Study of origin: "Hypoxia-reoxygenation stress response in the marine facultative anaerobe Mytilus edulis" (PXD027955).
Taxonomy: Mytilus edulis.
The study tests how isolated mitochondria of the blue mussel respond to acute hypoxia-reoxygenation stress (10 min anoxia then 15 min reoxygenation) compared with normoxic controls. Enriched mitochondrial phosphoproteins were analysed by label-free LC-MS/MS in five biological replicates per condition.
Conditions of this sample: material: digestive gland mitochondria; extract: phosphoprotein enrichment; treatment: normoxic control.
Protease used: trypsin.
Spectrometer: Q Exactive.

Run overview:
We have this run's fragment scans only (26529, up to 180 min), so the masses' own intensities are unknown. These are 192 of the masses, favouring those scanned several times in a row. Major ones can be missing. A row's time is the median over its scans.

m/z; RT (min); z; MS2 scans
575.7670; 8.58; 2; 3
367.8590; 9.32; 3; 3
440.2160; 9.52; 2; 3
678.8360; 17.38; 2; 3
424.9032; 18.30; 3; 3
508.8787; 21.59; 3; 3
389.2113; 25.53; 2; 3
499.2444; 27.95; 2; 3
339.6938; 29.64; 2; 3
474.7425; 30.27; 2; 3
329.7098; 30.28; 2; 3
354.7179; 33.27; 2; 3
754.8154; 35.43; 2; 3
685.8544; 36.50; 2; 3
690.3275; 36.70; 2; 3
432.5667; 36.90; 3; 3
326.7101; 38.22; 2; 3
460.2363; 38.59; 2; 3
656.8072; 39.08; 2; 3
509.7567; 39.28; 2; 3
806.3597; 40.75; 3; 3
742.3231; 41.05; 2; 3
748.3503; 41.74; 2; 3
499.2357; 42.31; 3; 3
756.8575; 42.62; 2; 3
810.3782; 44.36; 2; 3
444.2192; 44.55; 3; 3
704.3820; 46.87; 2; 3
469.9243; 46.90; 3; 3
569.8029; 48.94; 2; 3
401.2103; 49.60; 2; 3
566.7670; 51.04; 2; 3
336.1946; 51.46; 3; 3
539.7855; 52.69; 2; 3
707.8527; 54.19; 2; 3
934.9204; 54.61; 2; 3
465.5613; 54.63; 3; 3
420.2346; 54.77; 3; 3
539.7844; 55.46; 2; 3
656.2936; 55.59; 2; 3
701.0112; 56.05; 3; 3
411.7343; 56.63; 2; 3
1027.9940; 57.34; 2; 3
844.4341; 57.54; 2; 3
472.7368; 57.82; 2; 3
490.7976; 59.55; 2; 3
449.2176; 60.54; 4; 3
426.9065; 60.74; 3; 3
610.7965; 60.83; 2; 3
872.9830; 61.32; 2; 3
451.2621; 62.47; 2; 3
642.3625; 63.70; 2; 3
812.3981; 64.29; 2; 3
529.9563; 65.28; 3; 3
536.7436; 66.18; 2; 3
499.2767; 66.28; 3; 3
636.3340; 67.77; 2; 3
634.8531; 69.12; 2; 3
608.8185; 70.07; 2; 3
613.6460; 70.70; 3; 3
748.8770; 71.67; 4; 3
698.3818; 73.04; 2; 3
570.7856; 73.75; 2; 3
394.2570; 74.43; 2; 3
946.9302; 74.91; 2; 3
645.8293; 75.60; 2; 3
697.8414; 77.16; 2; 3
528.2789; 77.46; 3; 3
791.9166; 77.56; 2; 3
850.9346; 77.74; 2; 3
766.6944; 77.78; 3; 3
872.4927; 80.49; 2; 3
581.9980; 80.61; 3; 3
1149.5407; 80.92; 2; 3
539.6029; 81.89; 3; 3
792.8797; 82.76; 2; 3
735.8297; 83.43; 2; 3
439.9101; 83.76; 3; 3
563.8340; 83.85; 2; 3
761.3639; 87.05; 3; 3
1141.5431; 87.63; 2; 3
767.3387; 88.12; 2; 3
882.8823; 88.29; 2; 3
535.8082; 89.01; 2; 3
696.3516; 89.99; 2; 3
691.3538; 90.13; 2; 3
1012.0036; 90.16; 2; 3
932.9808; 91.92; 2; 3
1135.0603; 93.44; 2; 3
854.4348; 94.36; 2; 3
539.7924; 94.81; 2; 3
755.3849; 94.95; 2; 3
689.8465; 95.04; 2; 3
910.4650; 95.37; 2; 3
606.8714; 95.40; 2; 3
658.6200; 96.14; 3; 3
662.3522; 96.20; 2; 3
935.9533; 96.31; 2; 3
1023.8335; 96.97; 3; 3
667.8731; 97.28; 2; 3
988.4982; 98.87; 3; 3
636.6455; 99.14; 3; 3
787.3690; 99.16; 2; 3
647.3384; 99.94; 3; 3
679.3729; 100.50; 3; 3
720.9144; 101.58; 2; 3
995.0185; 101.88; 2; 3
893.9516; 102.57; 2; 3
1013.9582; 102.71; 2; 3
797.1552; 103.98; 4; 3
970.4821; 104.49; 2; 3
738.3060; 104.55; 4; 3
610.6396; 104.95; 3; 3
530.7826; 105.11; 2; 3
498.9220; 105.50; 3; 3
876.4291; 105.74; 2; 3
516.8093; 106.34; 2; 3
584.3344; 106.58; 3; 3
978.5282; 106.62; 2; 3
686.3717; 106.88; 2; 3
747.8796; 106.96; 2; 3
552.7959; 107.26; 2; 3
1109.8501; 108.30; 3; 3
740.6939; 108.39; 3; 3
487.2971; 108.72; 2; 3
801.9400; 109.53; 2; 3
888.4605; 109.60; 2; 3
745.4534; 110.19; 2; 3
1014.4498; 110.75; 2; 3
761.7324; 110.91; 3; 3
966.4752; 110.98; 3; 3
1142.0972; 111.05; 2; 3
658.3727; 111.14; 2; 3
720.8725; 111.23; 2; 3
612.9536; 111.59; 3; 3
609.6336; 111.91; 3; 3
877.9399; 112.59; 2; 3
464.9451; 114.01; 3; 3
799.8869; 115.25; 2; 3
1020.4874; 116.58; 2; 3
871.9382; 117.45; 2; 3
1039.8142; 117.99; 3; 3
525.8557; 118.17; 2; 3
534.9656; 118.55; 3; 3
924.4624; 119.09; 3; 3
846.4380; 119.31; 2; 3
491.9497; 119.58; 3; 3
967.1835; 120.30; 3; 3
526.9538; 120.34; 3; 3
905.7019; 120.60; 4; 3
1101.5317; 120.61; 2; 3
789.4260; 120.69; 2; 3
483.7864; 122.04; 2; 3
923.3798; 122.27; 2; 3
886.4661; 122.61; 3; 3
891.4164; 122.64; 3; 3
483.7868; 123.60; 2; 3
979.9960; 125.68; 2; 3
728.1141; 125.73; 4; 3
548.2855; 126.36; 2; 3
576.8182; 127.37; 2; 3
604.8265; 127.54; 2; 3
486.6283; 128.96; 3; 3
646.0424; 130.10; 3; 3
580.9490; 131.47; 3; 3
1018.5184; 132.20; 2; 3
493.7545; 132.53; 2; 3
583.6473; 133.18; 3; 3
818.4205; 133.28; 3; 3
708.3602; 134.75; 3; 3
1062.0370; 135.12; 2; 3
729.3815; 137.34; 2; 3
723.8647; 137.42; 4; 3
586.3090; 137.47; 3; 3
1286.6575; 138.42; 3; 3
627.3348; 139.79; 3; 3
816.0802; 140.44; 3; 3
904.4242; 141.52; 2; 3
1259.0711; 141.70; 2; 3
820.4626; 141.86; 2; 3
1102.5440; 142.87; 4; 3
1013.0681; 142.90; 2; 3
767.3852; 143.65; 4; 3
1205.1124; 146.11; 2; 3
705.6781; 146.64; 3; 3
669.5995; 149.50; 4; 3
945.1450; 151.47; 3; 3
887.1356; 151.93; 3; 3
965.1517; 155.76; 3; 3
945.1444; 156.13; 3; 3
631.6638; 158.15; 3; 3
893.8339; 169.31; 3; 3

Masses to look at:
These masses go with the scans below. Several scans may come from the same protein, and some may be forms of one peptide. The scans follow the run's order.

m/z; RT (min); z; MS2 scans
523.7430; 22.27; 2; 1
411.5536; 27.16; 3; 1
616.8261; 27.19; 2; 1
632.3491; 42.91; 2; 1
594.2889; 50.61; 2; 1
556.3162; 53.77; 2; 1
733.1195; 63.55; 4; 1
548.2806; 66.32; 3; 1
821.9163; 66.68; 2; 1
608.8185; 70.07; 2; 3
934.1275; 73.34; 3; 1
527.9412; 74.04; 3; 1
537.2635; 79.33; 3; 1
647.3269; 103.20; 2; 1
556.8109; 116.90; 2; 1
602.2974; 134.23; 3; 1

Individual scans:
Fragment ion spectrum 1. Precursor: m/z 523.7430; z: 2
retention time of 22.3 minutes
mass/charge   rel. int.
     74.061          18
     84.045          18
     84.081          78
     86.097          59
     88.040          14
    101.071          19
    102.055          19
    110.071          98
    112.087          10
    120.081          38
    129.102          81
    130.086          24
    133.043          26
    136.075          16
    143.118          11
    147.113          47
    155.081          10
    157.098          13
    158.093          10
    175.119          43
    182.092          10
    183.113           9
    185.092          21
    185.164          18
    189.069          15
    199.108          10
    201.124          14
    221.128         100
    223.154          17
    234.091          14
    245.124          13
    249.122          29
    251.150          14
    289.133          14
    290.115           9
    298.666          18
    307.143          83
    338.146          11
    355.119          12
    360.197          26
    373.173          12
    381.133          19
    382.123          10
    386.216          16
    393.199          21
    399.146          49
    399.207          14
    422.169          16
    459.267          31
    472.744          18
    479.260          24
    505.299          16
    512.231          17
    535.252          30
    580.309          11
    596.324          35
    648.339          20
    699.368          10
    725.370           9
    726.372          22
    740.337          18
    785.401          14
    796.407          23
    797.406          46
Assigned peaks:
m/z 74.061: immonium T
m/z 84.081: immonium K-NH3
m/z 86.097: immonium L/I
m/z 88.040: immonium D
m/z 110.071: immonium H
m/z 129.102: y1-H2O
m/z 130.086: y1-NH3
m/z 133.043: a1
m/z 147.113: y1
m/z 234.091: a2
m/z 289.133: y2-H2O
m/z 290.115: y2-NH3
m/z 307.143: y2
m/z 381.133: b3-H2O
m/z 393.199: y6^2+
m/z 399.146: b3
m/z 422.169: y3
m/z 479.260: int. HILD
m/z 512.231: b4
m/z 535.252: y4
m/z 648.339: y5
m/z 740.337: b6
m/z 785.401: y6
Best hit: C(+57.02)THILDC(+57.02)K (confidence 99%)
Source protein: Calcium-transporting ATPase (MEDL_42042, A0A8S3TCB2)

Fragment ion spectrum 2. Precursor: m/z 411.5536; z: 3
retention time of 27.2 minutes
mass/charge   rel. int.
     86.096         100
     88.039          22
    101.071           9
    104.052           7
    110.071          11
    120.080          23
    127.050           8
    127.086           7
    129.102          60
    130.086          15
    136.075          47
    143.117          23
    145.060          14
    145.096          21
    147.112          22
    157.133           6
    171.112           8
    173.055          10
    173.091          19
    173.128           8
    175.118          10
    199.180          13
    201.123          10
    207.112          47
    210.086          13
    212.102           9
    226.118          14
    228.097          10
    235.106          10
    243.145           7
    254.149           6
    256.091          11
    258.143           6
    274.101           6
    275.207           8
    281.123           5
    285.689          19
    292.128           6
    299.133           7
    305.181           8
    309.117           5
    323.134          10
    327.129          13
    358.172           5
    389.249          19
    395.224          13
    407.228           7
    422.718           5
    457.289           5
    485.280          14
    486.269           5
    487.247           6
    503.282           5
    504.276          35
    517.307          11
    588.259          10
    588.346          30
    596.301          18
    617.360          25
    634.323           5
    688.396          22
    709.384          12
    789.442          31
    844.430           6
Assigned peaks:
m/z 86.096: immonium L/I
m/z 88.039: a1
m/z 129.102: y1-H2O
m/z 130.086: y1-NH3
m/z 145.060: a2
m/z 147.112: y1
m/z 173.055: b2
m/z 256.091: b3-H2O
m/z 274.101: b3
m/z 275.207: y2
m/z 327.129: b4-H2O
m/z 358.172: int. DNK
m/z 389.249: y3
m/z 395.224: y7^2+
m/z 486.269: y4-H2O
m/z 487.247: y4-NH3
m/z 504.276: y4
m/z 617.360: y5
m/z 688.396: y6
m/z 789.442: y7
Best hit: DGTAVTAIDNKK (confidence 99%)
Source protein: Citrate synthase (MEDL_8294, A0A8S3QET5)

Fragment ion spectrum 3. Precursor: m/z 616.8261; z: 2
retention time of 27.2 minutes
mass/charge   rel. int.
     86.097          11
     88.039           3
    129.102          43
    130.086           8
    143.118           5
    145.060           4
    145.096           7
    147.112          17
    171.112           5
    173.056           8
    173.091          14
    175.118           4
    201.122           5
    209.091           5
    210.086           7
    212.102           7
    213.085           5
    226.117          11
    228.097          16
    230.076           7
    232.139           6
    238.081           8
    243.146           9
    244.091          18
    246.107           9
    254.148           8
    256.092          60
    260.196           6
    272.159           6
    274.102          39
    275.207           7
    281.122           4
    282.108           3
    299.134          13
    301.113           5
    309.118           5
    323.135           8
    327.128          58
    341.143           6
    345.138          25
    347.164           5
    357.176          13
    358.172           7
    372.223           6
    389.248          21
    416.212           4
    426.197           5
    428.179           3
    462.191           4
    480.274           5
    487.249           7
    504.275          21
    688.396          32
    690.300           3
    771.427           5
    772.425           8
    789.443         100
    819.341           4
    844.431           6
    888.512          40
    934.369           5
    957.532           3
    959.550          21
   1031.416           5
Same neutral mass as scan 2, at another charge and at about the same time. Shared peaks include scan 2's b2, b3, y1, y2, y3, y4, y6 and y7.
Assigned peaks:
m/z 86.097: immonium L/I
m/z 88.039: a1
m/z 129.102: y1-H2O
m/z 130.086: y1-NH3
m/z 143.118: int. AV-CO
m/z 145.060: a2
m/z 145.096: int. TA-CO
m/z 147.112: y1
m/z 171.112: int. AV
m/z 173.056: b2
m/z 173.091: int. TA
m/z 201.122: int. VT
m/z 230.076: int. DN
m/z 243.146: int. NK
m/z 246.107: a3
m/z 254.148: int. TAV-H2O
m/z 256.092: b3-H2O
m/z 272.159: int. TAV
m/z 274.102: b3
m/z 275.207: y2
m/z 327.128: b4-H2O
m/z 345.138: b4
m/z 358.172: int. DNK
m/z 372.223: y3-NH3
m/z 389.248: y3
m/z 426.197: b5-H2O
m/z 480.274: y9^2+
m/z 487.249: y4-NH3
m/z 504.275: y4
m/z 688.396: y6
m/z 771.427: y7-H2O
m/z 789.443: y7
m/z 888.512: y8
m/z 959.550: y9
Best hit: DGTAVTAIDNKK (confidence 99%)
Source protein: Citrate synthase (MEDL_8294, A0A8S3QET5)

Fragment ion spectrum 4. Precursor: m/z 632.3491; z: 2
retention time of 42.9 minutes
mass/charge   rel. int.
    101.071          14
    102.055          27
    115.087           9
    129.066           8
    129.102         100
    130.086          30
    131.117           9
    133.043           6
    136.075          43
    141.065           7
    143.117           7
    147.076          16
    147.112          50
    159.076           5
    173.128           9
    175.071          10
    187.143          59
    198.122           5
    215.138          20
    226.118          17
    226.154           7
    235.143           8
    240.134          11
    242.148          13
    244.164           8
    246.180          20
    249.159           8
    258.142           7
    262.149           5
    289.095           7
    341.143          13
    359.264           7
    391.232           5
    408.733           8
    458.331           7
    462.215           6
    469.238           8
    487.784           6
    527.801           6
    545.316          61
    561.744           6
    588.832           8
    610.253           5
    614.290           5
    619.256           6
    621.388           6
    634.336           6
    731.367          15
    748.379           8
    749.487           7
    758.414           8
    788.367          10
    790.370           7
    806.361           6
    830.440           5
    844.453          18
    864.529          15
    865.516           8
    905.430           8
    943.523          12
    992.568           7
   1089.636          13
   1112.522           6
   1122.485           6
Assigned peaks:
m/z 101.071: immonium Q
m/z 129.102: y1-H2O
m/z 130.086: y1-NH3
m/z 136.075: immonium Y
m/z 147.076: a2
m/z 147.112: y1
m/z 175.071: b2
m/z 246.180: y2
m/z 341.143: int. PQD
m/z 359.264: y3
m/z 391.232: int. KYV
m/z 458.331: y4
m/z 469.238: int. PQDK
m/z 487.784: y8-H2O^2+
m/z 545.316: y9^2+
m/z 588.832: y10^2+
m/z 621.388: y5
m/z 731.367: int. PQDKYV
m/z 749.487: y6
m/z 806.361: b7
m/z 905.430: b8
m/z 992.568: y8
m/z 1089.636: y9
Best hit: SSPQDKYVLVK (confidence 99%)
Source protein: Calcium-transporting ATPase (MEDL_42042, A0A8S3TCB2)

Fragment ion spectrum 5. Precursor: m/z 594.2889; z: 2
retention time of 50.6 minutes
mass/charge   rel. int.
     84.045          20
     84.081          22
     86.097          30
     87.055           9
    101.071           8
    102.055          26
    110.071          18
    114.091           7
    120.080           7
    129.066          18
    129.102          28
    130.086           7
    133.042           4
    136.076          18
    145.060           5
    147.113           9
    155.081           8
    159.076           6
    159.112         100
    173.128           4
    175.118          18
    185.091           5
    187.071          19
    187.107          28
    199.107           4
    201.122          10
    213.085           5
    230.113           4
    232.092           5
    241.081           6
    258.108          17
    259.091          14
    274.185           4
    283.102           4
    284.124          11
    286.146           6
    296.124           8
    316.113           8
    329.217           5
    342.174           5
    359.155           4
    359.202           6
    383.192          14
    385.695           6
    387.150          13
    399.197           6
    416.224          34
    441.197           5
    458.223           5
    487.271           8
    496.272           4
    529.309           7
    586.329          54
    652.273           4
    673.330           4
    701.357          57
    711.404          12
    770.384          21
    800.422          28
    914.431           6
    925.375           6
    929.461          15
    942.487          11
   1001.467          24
Assigned peaks:
m/z 84.045: immonium E-H2O
m/z 86.097: immonium L/I
m/z 101.071: a2
m/z 102.055: immonium E
m/z 129.066: b2
m/z 175.118: y1
m/z 230.113: a3
m/z 258.108: b3
m/z 316.113: int. GEE
m/z 342.174: y3-NH3
m/z 359.155: a4
m/z 359.202: y3
m/z 387.150: b4
m/z 399.197: y4-NH3
m/z 416.224: y4
m/z 529.309: y5
m/z 586.329: y6
m/z 701.357: y7
m/z 800.422: y8
m/z 929.461: y9
Best hit: AGEEVDGLGPSR at M+1 (confidence 99%)
Source protein: Calcium-transporting ATPase (MEDL_42042, A0A8S3TCB2)

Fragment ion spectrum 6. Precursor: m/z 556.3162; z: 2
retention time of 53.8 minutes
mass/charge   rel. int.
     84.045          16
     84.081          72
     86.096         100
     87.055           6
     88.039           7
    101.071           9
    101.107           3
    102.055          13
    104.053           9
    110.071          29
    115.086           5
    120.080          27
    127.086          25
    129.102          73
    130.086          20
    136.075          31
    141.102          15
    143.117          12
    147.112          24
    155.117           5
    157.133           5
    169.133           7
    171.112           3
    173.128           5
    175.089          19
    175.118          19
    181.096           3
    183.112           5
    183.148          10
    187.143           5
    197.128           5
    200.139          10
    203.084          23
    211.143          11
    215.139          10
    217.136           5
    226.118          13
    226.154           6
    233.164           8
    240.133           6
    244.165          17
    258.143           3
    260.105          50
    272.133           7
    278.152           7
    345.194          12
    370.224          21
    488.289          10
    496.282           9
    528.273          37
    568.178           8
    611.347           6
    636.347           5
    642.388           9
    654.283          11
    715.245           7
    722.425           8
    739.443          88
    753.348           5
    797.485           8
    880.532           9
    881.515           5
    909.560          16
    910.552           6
Assigned peaks:
m/z 84.045: immonium E-H2O
m/z 84.081: immonium K-NH3
m/z 86.096: immonium L/I
m/z 101.107: immonium K
m/z 102.055: immonium E
m/z 104.053: immonium M
m/z 129.102: y1-H2O
m/z 130.086: y1-NH3
m/z 147.112: y1
m/z 175.089: a2
m/z 203.084: b2
m/z 226.154: y2-H2O
m/z 244.165: y2
m/z 260.105: b3
m/z 370.224: y6^2+
m/z 496.282: int. PLER
m/z 642.388: y5
m/z 739.443: y6
Best hit: AMGLPLERPK (confidence 99%)
Source protein: Citrate synthase (MEDL_8294, A0A8S3QET5)

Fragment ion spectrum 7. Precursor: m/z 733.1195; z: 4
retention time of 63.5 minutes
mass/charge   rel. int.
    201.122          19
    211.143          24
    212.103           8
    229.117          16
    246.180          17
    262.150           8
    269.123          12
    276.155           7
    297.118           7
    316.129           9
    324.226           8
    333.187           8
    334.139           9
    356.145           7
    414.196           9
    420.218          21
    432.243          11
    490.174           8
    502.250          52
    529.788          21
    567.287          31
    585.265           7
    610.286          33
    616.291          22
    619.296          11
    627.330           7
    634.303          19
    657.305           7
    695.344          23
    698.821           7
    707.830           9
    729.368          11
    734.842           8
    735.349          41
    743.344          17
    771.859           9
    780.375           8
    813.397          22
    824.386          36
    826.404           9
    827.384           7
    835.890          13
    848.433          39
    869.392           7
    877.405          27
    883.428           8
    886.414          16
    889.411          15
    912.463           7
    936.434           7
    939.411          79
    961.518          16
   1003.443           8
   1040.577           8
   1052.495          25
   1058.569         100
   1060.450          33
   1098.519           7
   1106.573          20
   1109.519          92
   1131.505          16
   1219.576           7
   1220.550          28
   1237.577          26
Assigned peaks:
m/z 246.180: y2
m/z 269.123: int. GPN
m/z 324.226: int. PLL
m/z 432.243: y4
m/z 529.788: y10^2+
m/z 616.291: y6-H2O
m/z 627.330: int. PLLTSD
m/z 634.303: y6
m/z 657.305: b13^2+
m/z 698.821: b14-H2O^2+
m/z 707.830: b14^2+
m/z 734.842: b15-NH3^2+
m/z 735.349: y7
m/z 743.344: b15^2+
m/z 771.859: b16^2+
m/z 826.404: b8
m/z 827.384: b17-NH3^2+
m/z 835.890: b17^2+
m/z 848.433: y8
m/z 877.405: b18-H2O^2+
m/z 883.428: b9
m/z 886.414: b18^2+
m/z 961.518: y9
m/z 1058.569: y10
m/z 1098.519: b11
Best hit: KKGDGPNEGSQTNTAGQTVPLLTSDADVK at M+1 (confidence 99%)
Source protein: Calcium-transporting ATPase (MEDL_42042, A0A8S3TCB2)

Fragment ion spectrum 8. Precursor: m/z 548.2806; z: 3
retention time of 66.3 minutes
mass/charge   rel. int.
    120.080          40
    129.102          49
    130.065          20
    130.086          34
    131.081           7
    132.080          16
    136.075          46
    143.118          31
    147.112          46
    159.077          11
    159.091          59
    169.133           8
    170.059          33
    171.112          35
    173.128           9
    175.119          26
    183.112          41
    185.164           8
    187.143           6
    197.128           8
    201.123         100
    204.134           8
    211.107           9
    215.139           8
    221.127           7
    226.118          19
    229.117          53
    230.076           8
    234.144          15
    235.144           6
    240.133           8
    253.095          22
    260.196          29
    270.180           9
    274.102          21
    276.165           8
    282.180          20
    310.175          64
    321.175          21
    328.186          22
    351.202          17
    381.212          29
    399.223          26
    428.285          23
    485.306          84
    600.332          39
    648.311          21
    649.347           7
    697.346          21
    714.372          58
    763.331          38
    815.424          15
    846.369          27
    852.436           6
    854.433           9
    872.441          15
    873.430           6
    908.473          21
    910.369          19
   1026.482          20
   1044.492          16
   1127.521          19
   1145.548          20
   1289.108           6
Assigned peaks:
m/z 129.102: y1-H2O
m/z 130.086: y1-NH3
m/z 131.081: int. TG-CO
m/z 143.118: int. VA-CO
m/z 147.112: y1
m/z 159.077: int. TG
m/z 171.112: int. VA
m/z 201.123: a2
m/z 211.107: b2-H2O
m/z 226.118: int. GPA
m/z 229.117: b2
m/z 230.076: int. ND
m/z 260.196: y2
m/z 270.180: int. VVA
m/z 274.102: int. TGD
m/z 282.180: int. PAL
m/z 310.175: b3-H2O
m/z 328.186: b3
m/z 381.212: b4-H2O
m/z 399.223: b4
m/z 428.285: y4
m/z 485.306: y5
m/z 600.332: y6
m/z 697.346: y7-NH3
m/z 714.372: y7
m/z 815.424: y8
m/z 854.433: y9-H2O
m/z 872.441: y9
m/z 1044.492: y11
m/z 1127.521: y12-H2O
m/z 1145.548: y12
Best hit: EVVAVTGDGTNDGPALK (confidence 99%)
Source protein: Calcium-transporting ATPase (MEDL_42042, A0A8S3TCB2)

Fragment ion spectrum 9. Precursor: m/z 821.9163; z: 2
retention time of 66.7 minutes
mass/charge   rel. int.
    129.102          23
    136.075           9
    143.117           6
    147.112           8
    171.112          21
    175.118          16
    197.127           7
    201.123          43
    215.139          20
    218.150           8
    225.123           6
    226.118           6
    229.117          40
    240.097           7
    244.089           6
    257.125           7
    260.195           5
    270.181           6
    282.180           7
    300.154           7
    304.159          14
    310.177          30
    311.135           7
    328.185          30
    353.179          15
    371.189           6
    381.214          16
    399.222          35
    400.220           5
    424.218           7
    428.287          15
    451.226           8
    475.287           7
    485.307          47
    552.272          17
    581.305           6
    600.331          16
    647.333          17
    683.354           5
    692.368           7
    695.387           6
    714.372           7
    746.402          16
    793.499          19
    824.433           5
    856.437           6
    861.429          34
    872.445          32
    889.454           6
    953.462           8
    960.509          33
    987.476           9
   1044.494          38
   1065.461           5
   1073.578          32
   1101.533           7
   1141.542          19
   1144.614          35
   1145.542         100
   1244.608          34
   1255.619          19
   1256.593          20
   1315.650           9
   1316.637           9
Same neutral mass as scan 8, in a different charge state and at about the same time. Shared peaks include that scan's y2, y4, y5, y6, y7, y9, y11 and y12.
Assigned peaks:
m/z 129.102: y1-H2O
m/z 143.117: int. VA-CO
m/z 147.112: y1
m/z 171.112: int. VA
m/z 201.123: a2
m/z 226.118: int. GPA
m/z 229.117: b2
m/z 260.195: y2
m/z 270.181: int. VVA
m/z 282.180: int. PAL
m/z 310.177: b3-H2O
m/z 328.185: b3
m/z 381.214: b4-H2O
m/z 399.222: b4
m/z 428.287: y4
m/z 485.307: y5
m/z 600.331: y6
m/z 714.372: y7
m/z 872.445: y9
m/z 987.476: y10
m/z 1044.494: y11
m/z 1145.542: y12
m/z 1244.608: y13
m/z 1315.650: y14
Best hit: EVVAVTGDGTNDGPALK (confidence 99%)
Source protein: Calcium-transporting ATPase (MEDL_42042, A0A8S3TCB2)

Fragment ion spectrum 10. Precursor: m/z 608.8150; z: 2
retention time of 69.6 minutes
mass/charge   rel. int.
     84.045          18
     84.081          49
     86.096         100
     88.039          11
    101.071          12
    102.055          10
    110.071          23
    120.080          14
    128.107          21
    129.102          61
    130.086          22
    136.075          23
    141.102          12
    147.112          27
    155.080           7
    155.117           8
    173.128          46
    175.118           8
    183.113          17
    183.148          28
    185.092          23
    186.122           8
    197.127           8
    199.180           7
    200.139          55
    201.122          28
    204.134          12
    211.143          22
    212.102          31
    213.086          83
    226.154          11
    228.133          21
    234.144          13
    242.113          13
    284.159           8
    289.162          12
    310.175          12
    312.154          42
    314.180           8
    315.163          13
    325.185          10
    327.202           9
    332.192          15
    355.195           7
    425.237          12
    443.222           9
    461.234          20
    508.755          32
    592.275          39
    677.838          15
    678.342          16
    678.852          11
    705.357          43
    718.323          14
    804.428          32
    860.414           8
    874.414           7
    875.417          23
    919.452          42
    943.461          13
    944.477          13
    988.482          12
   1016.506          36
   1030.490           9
Assigned peaks:
m/z 84.045: immonium E-H2O
m/z 84.081: immonium K-NH3
m/z 86.096: immonium L/I
m/z 88.039: immonium D
m/z 101.071: immonium Q
m/z 102.055: immonium E
m/z 129.102: y1-H2O
m/z 130.086: y1-NH3
m/z 147.112: y1
m/z 173.128: a2
m/z 183.113: b2-H2O
m/z 186.122: y2-H2O
m/z 201.122: b2
m/z 204.134: y2
m/z 312.154: int. PDV
m/z 314.180: y3-H2O
m/z 315.163: y3-NH3
m/z 332.192: y3
m/z 425.237: int. PDVL
m/z 443.222: y4-H2O
m/z 461.234: y4
m/z 508.755: y9^2+
m/z 592.275: y5
m/z 705.357: y6
m/z 804.428: y7
m/z 919.452: y8
m/z 1016.506: y9
Best hit: VTPDVLMEQGK (confidence 99%)
Source protein: Citrate synthase (MEDL_8294, A0A8S3QET5)

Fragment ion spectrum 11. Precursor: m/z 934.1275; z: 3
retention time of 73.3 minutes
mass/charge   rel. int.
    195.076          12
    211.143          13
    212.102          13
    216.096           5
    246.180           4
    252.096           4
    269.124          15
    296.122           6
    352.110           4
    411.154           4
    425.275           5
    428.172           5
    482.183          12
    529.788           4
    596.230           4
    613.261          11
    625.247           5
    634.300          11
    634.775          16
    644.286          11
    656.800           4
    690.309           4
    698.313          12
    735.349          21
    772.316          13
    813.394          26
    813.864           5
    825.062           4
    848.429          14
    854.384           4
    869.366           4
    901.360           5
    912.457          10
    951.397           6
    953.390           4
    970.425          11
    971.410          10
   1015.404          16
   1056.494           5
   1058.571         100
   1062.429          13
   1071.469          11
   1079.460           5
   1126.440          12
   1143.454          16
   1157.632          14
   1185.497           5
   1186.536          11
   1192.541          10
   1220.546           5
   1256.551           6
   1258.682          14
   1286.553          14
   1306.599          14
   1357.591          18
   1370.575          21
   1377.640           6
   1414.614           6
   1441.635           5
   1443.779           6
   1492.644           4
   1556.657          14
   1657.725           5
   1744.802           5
Assigned peaks:
m/z 211.143: int. PL
m/z 212.102: int. PN
m/z 216.096: int. SQ
m/z 246.180: y2
m/z 269.124: int. GPN
m/z 425.275: int. PLLT
m/z 529.788: y10^2+
m/z 634.300: y6
m/z 634.775: b13-H2O^2+
m/z 698.313: b7
m/z 735.349: y7
m/z 848.429: y8
m/z 953.390: b10-NH3
m/z 970.425: b10
m/z 1058.571: y10
m/z 1071.469: b11
m/z 1157.632: y11
m/z 1185.497: b12
m/z 1258.682: y12
m/z 1286.553: b13
m/z 1357.591: b14
m/z 1414.614: b15
m/z 1443.779: y14
Best hit: KGDGPNEGSQTNTAGQTVPLLTSDADVK (confidence 99%)
Source protein: Calcium-transporting ATPase (MEDL_42042, A0A8S3TCB2)

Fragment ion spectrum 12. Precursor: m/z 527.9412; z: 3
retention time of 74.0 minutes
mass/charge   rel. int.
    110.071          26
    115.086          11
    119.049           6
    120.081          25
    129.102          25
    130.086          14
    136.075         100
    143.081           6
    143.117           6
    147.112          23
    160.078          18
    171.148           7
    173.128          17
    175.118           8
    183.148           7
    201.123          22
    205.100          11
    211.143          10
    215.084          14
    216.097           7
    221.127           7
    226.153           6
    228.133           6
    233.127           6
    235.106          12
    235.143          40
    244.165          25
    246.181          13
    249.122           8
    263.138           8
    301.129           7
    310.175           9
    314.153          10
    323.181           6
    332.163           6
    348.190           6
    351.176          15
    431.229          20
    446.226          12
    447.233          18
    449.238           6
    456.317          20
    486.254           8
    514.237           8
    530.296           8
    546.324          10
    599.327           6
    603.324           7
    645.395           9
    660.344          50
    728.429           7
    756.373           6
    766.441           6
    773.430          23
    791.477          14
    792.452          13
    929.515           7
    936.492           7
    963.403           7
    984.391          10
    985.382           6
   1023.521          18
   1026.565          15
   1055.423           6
Assigned peaks:
m/z 110.071: immonium H
m/z 129.102: y1-H2O
m/z 130.086: y1-NH3
m/z 136.075: immonium Y
m/z 147.112: y1
m/z 173.128: int. TV-CO
m/z 201.123: int. TV
m/z 205.100: a2
m/z 215.084: b2-H2O
m/z 216.097: int. QS
m/z 228.133: int. VQ
m/z 301.129: int. HY
m/z 310.175: y2
m/z 314.153: b3-H2O
m/z 332.163: b3
m/z 351.176: int. GGVH
m/z 431.229: b4
m/z 447.233: y3
m/z 603.324: y5
m/z 660.344: y6
m/z 773.430: y7
m/z 936.492: y8
m/z 1023.521: y9
Best hit: MTVVQSYIGGVHYK (confidence 99%)
Source protein: Calcium-transporting ATPase (MEDL_42042, A0A8S3TCB2)

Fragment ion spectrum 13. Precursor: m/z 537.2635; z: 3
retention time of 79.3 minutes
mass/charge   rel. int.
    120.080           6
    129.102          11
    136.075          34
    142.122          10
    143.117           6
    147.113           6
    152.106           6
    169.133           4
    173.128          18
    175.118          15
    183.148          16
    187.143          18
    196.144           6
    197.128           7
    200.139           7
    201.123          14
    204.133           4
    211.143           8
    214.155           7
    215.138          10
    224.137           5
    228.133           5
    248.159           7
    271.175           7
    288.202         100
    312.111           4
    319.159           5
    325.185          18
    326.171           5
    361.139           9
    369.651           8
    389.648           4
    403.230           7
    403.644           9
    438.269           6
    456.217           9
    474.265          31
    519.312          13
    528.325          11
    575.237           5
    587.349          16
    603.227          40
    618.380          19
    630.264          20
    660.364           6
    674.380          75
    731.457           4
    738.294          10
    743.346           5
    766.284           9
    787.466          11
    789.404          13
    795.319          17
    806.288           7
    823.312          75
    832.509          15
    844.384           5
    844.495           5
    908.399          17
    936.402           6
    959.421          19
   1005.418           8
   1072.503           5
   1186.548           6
Assigned peaks:
m/z 136.075: immonium Y
m/z 173.128: int. IS-CO
m/z 175.118: y1
m/z 201.123: int. IS
m/z 271.175: y2-NH3
m/z 288.202: y2
m/z 403.230: y3
m/z 403.644: b7-NH3^2+
m/z 474.265: y4
m/z 575.237: a5
m/z 587.349: y5
m/z 603.227: b5
m/z 674.380: y6
m/z 738.294: a6
m/z 766.284: b6
m/z 787.466: y7
m/z 795.319: a7
m/z 806.288: b7-NH3
m/z 823.312: b7
m/z 908.399: a8
m/z 936.402: b8
m/z 1005.418: b9-H2O
Best hit: C(+57.02)RDGNYGISIADLR (confidence 99%)
Source protein: Calcium-transporting ATPase (MEDL_42042, A0A8S3TCB2)

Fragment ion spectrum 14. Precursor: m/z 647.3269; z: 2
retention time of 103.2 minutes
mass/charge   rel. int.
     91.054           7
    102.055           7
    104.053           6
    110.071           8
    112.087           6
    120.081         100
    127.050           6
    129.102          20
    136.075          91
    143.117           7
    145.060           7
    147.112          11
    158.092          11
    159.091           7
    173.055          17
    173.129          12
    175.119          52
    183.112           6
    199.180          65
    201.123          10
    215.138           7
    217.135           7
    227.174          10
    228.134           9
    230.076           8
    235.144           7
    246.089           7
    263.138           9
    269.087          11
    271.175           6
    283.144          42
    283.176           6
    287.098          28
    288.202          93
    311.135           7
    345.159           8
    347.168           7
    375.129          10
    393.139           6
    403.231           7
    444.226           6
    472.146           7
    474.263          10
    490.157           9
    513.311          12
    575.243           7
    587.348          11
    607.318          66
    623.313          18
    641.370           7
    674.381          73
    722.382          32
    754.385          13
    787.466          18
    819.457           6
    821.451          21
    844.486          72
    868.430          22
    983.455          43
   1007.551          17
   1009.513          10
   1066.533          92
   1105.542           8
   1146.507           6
Against scan 13, this peptide measures about 316.13 Da lighter. Recurring here: scan 13's y1, y2, y3, y4, y5, y6 and y7. Shifted by that mass: scan 13's b5 to 287.098 (b3 here).
Assigned peaks:
m/z 112.087: immonium R-NH3
m/z 136.075: immonium Y
m/z 145.060: a2
m/z 158.092: y1-NH3
m/z 173.055: b2
m/z 175.119: y1
m/z 269.087: b3-H2O
m/z 271.175: y2-NH3
m/z 287.098: b3
m/z 288.202: y2
m/z 403.231: y3
m/z 474.263: y4
m/z 490.157: b5-NH3
m/z 587.348: y5
m/z 674.381: y6
m/z 787.466: y7
m/z 844.486: y8
m/z 1007.551: y9
Best hit: DGNYGISIADLR (confidence 99%)
Source protein: Calcium-transporting ATPase (MEDL_42042, A0A8S3TCB2)
Probably mixed in: FYDNFPFSTR, charge 2, m/z 647.30; its peaks: y5 607.318, y6 754.385, y7 868.430, y8 983.455

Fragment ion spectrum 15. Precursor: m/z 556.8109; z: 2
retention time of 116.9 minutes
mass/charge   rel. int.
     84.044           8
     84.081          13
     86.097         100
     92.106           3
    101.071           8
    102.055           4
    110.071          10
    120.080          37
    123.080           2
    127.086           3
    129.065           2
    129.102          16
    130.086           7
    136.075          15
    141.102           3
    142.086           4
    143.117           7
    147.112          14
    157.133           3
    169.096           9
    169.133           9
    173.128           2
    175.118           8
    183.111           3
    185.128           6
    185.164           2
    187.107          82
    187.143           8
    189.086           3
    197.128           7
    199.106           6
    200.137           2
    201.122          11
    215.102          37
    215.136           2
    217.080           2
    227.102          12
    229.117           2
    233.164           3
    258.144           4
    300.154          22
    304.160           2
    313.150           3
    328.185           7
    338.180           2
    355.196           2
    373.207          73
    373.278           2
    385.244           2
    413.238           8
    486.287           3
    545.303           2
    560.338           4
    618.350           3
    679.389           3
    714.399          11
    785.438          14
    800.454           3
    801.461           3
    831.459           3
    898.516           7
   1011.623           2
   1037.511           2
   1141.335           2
Assigned peaks:
m/z 84.044: immonium E-H2O
m/z 84.081: immonium K-NH3
m/z 86.097: immonium L/I
m/z 102.055: immonium E
m/z 129.102: y1-H2O
m/z 130.086: y1-NH3
m/z 147.112: y1
m/z 157.133: int. LA-CO
m/z 185.128: int. LA
m/z 187.107: a2
m/z 199.106: int. PE-CO
m/z 201.122: int. DL-CO
m/z 215.102: b2
m/z 227.102: int. PE
m/z 229.117: int. DL
m/z 258.144: y2-H2O
m/z 300.154: int. LAD
m/z 328.185: b3
m/z 355.196: y3-H2O
m/z 373.207: y3
m/z 413.238: int. LADL
m/z 486.287: y4
m/z 714.399: y6
m/z 785.438: y7
m/z 898.516: y8
Best hit: DVLADLIPEK (confidence 99%)
Source protein: Citrate synthase (MEDL_8294, A0A8S3QET5)

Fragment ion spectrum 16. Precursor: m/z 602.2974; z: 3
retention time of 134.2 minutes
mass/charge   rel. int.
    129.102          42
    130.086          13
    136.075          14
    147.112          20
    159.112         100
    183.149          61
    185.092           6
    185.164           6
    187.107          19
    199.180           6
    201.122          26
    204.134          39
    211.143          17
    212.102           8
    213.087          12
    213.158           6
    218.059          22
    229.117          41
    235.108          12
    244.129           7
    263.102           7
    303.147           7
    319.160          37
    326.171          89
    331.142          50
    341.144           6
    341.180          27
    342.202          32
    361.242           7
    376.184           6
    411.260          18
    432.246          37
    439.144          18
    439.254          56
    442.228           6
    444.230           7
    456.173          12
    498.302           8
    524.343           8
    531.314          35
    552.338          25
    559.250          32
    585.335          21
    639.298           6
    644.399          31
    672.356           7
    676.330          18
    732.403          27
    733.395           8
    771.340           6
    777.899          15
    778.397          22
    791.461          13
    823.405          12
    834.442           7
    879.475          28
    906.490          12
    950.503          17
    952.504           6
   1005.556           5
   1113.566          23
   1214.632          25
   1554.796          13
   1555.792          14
Assigned peaks:
m/z 129.102: y1-H2O
m/z 130.086: y1-NH3
m/z 147.112: y1
m/z 187.107: y2-NH3
m/z 204.134: y2
m/z 218.059: b2
m/z 303.147: a3
m/z 319.160: y3
m/z 326.171: int. LDP
m/z 331.142: b3
m/z 341.144: int. PNE
m/z 342.202: int. ILD
m/z 376.184: int. DFL
m/z 432.246: y4
m/z 439.254: int. ILDP
m/z 444.230: b4
m/z 456.173: int. DPNE
m/z 531.314: y5
m/z 559.250: b5
m/z 644.399: y6
m/z 791.461: y7
m/z 906.490: y8
Best hit: C(+57.02)GILDPNEDFLVIDGK (confidence 99%)
Source protein: Calcium-transporting ATPase (MEDL_42042, A0A8S3TCB2)

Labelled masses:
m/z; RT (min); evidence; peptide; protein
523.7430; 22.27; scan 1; C(+57.02)THILDC(+57.02)K; Calcium-transporting ATPase (A0A8S3TCB2)
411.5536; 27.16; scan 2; DGTAVTAIDNKK; Citrate synthase (A0A8S3QET5)
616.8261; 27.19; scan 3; DGTAVTAIDNKK; Citrate synthase (A0A8S3QET5)
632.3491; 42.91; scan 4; SSPQDKYVLVK; Calcium-transporting ATPase (A0A8S3TCB2)
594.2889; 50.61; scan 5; AGEEVDGLGPSR at M+1; Calcium-transporting ATPase (A0A8S3TCB2)
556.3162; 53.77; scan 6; AMGLPLERPK; Citrate synthase (A0A8S3QET5)
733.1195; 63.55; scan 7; KKGDGPNEGSQTNTAGQTVPLLTSDADVK at M+1; Calcium-transporting ATPase (A0A8S3TCB2)
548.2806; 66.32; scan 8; EVVAVTGDGTNDGPALK; Calcium-transporting ATPase (A0A8S3TCB2)
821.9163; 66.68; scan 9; EVVAVTGDGTNDGPALK; Calcium-transporting ATPase (A0A8S3TCB2)
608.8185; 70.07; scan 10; VTPDVLMEQGK; Citrate synthase (A0A8S3QET5)
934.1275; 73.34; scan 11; KGDGPNEGSQTNTAGQTVPLLTSDADVK; Calcium-transporting ATPase (A0A8S3TCB2)
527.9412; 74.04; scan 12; MTVVQSYIGGVHYK; Calcium-transporting ATPase (A0A8S3TCB2)
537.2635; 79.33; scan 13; C(+57.02)RDGNYGISIADLR; Calcium-transporting ATPase (A0A8S3TCB2)
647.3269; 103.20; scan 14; DGNYGISIADLR; Calcium-transporting ATPase (A0A8S3TCB2)
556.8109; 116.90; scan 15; DVLADLIPEK; Citrate synthase (A0A8S3QET5)
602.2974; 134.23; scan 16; C(+57.02)GILDPNEDFLVIDGK; Calcium-transporting ATPase (A0A8S3TCB2)

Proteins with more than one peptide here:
- Scans 1, 4, 5, 7, 8, 9, 11, 12, 13, 14 and 16: 10 peptides of Calcium-transporting ATPase (MEDL_42042, A0A8S3TCB2). These scans cover residues 2-27, 295-323, 495-508, 619-626, 740-755, 786-796 and 808-824 of its 972 residues.
- Scans 2, 3, 6, 10 and 15: 4 peptides of Citrate synthase (MEDL_8294, A0A8S3QET5). These scans cover residues 37-46, 227-238, 387-397 and 445-454 of its 469 residues.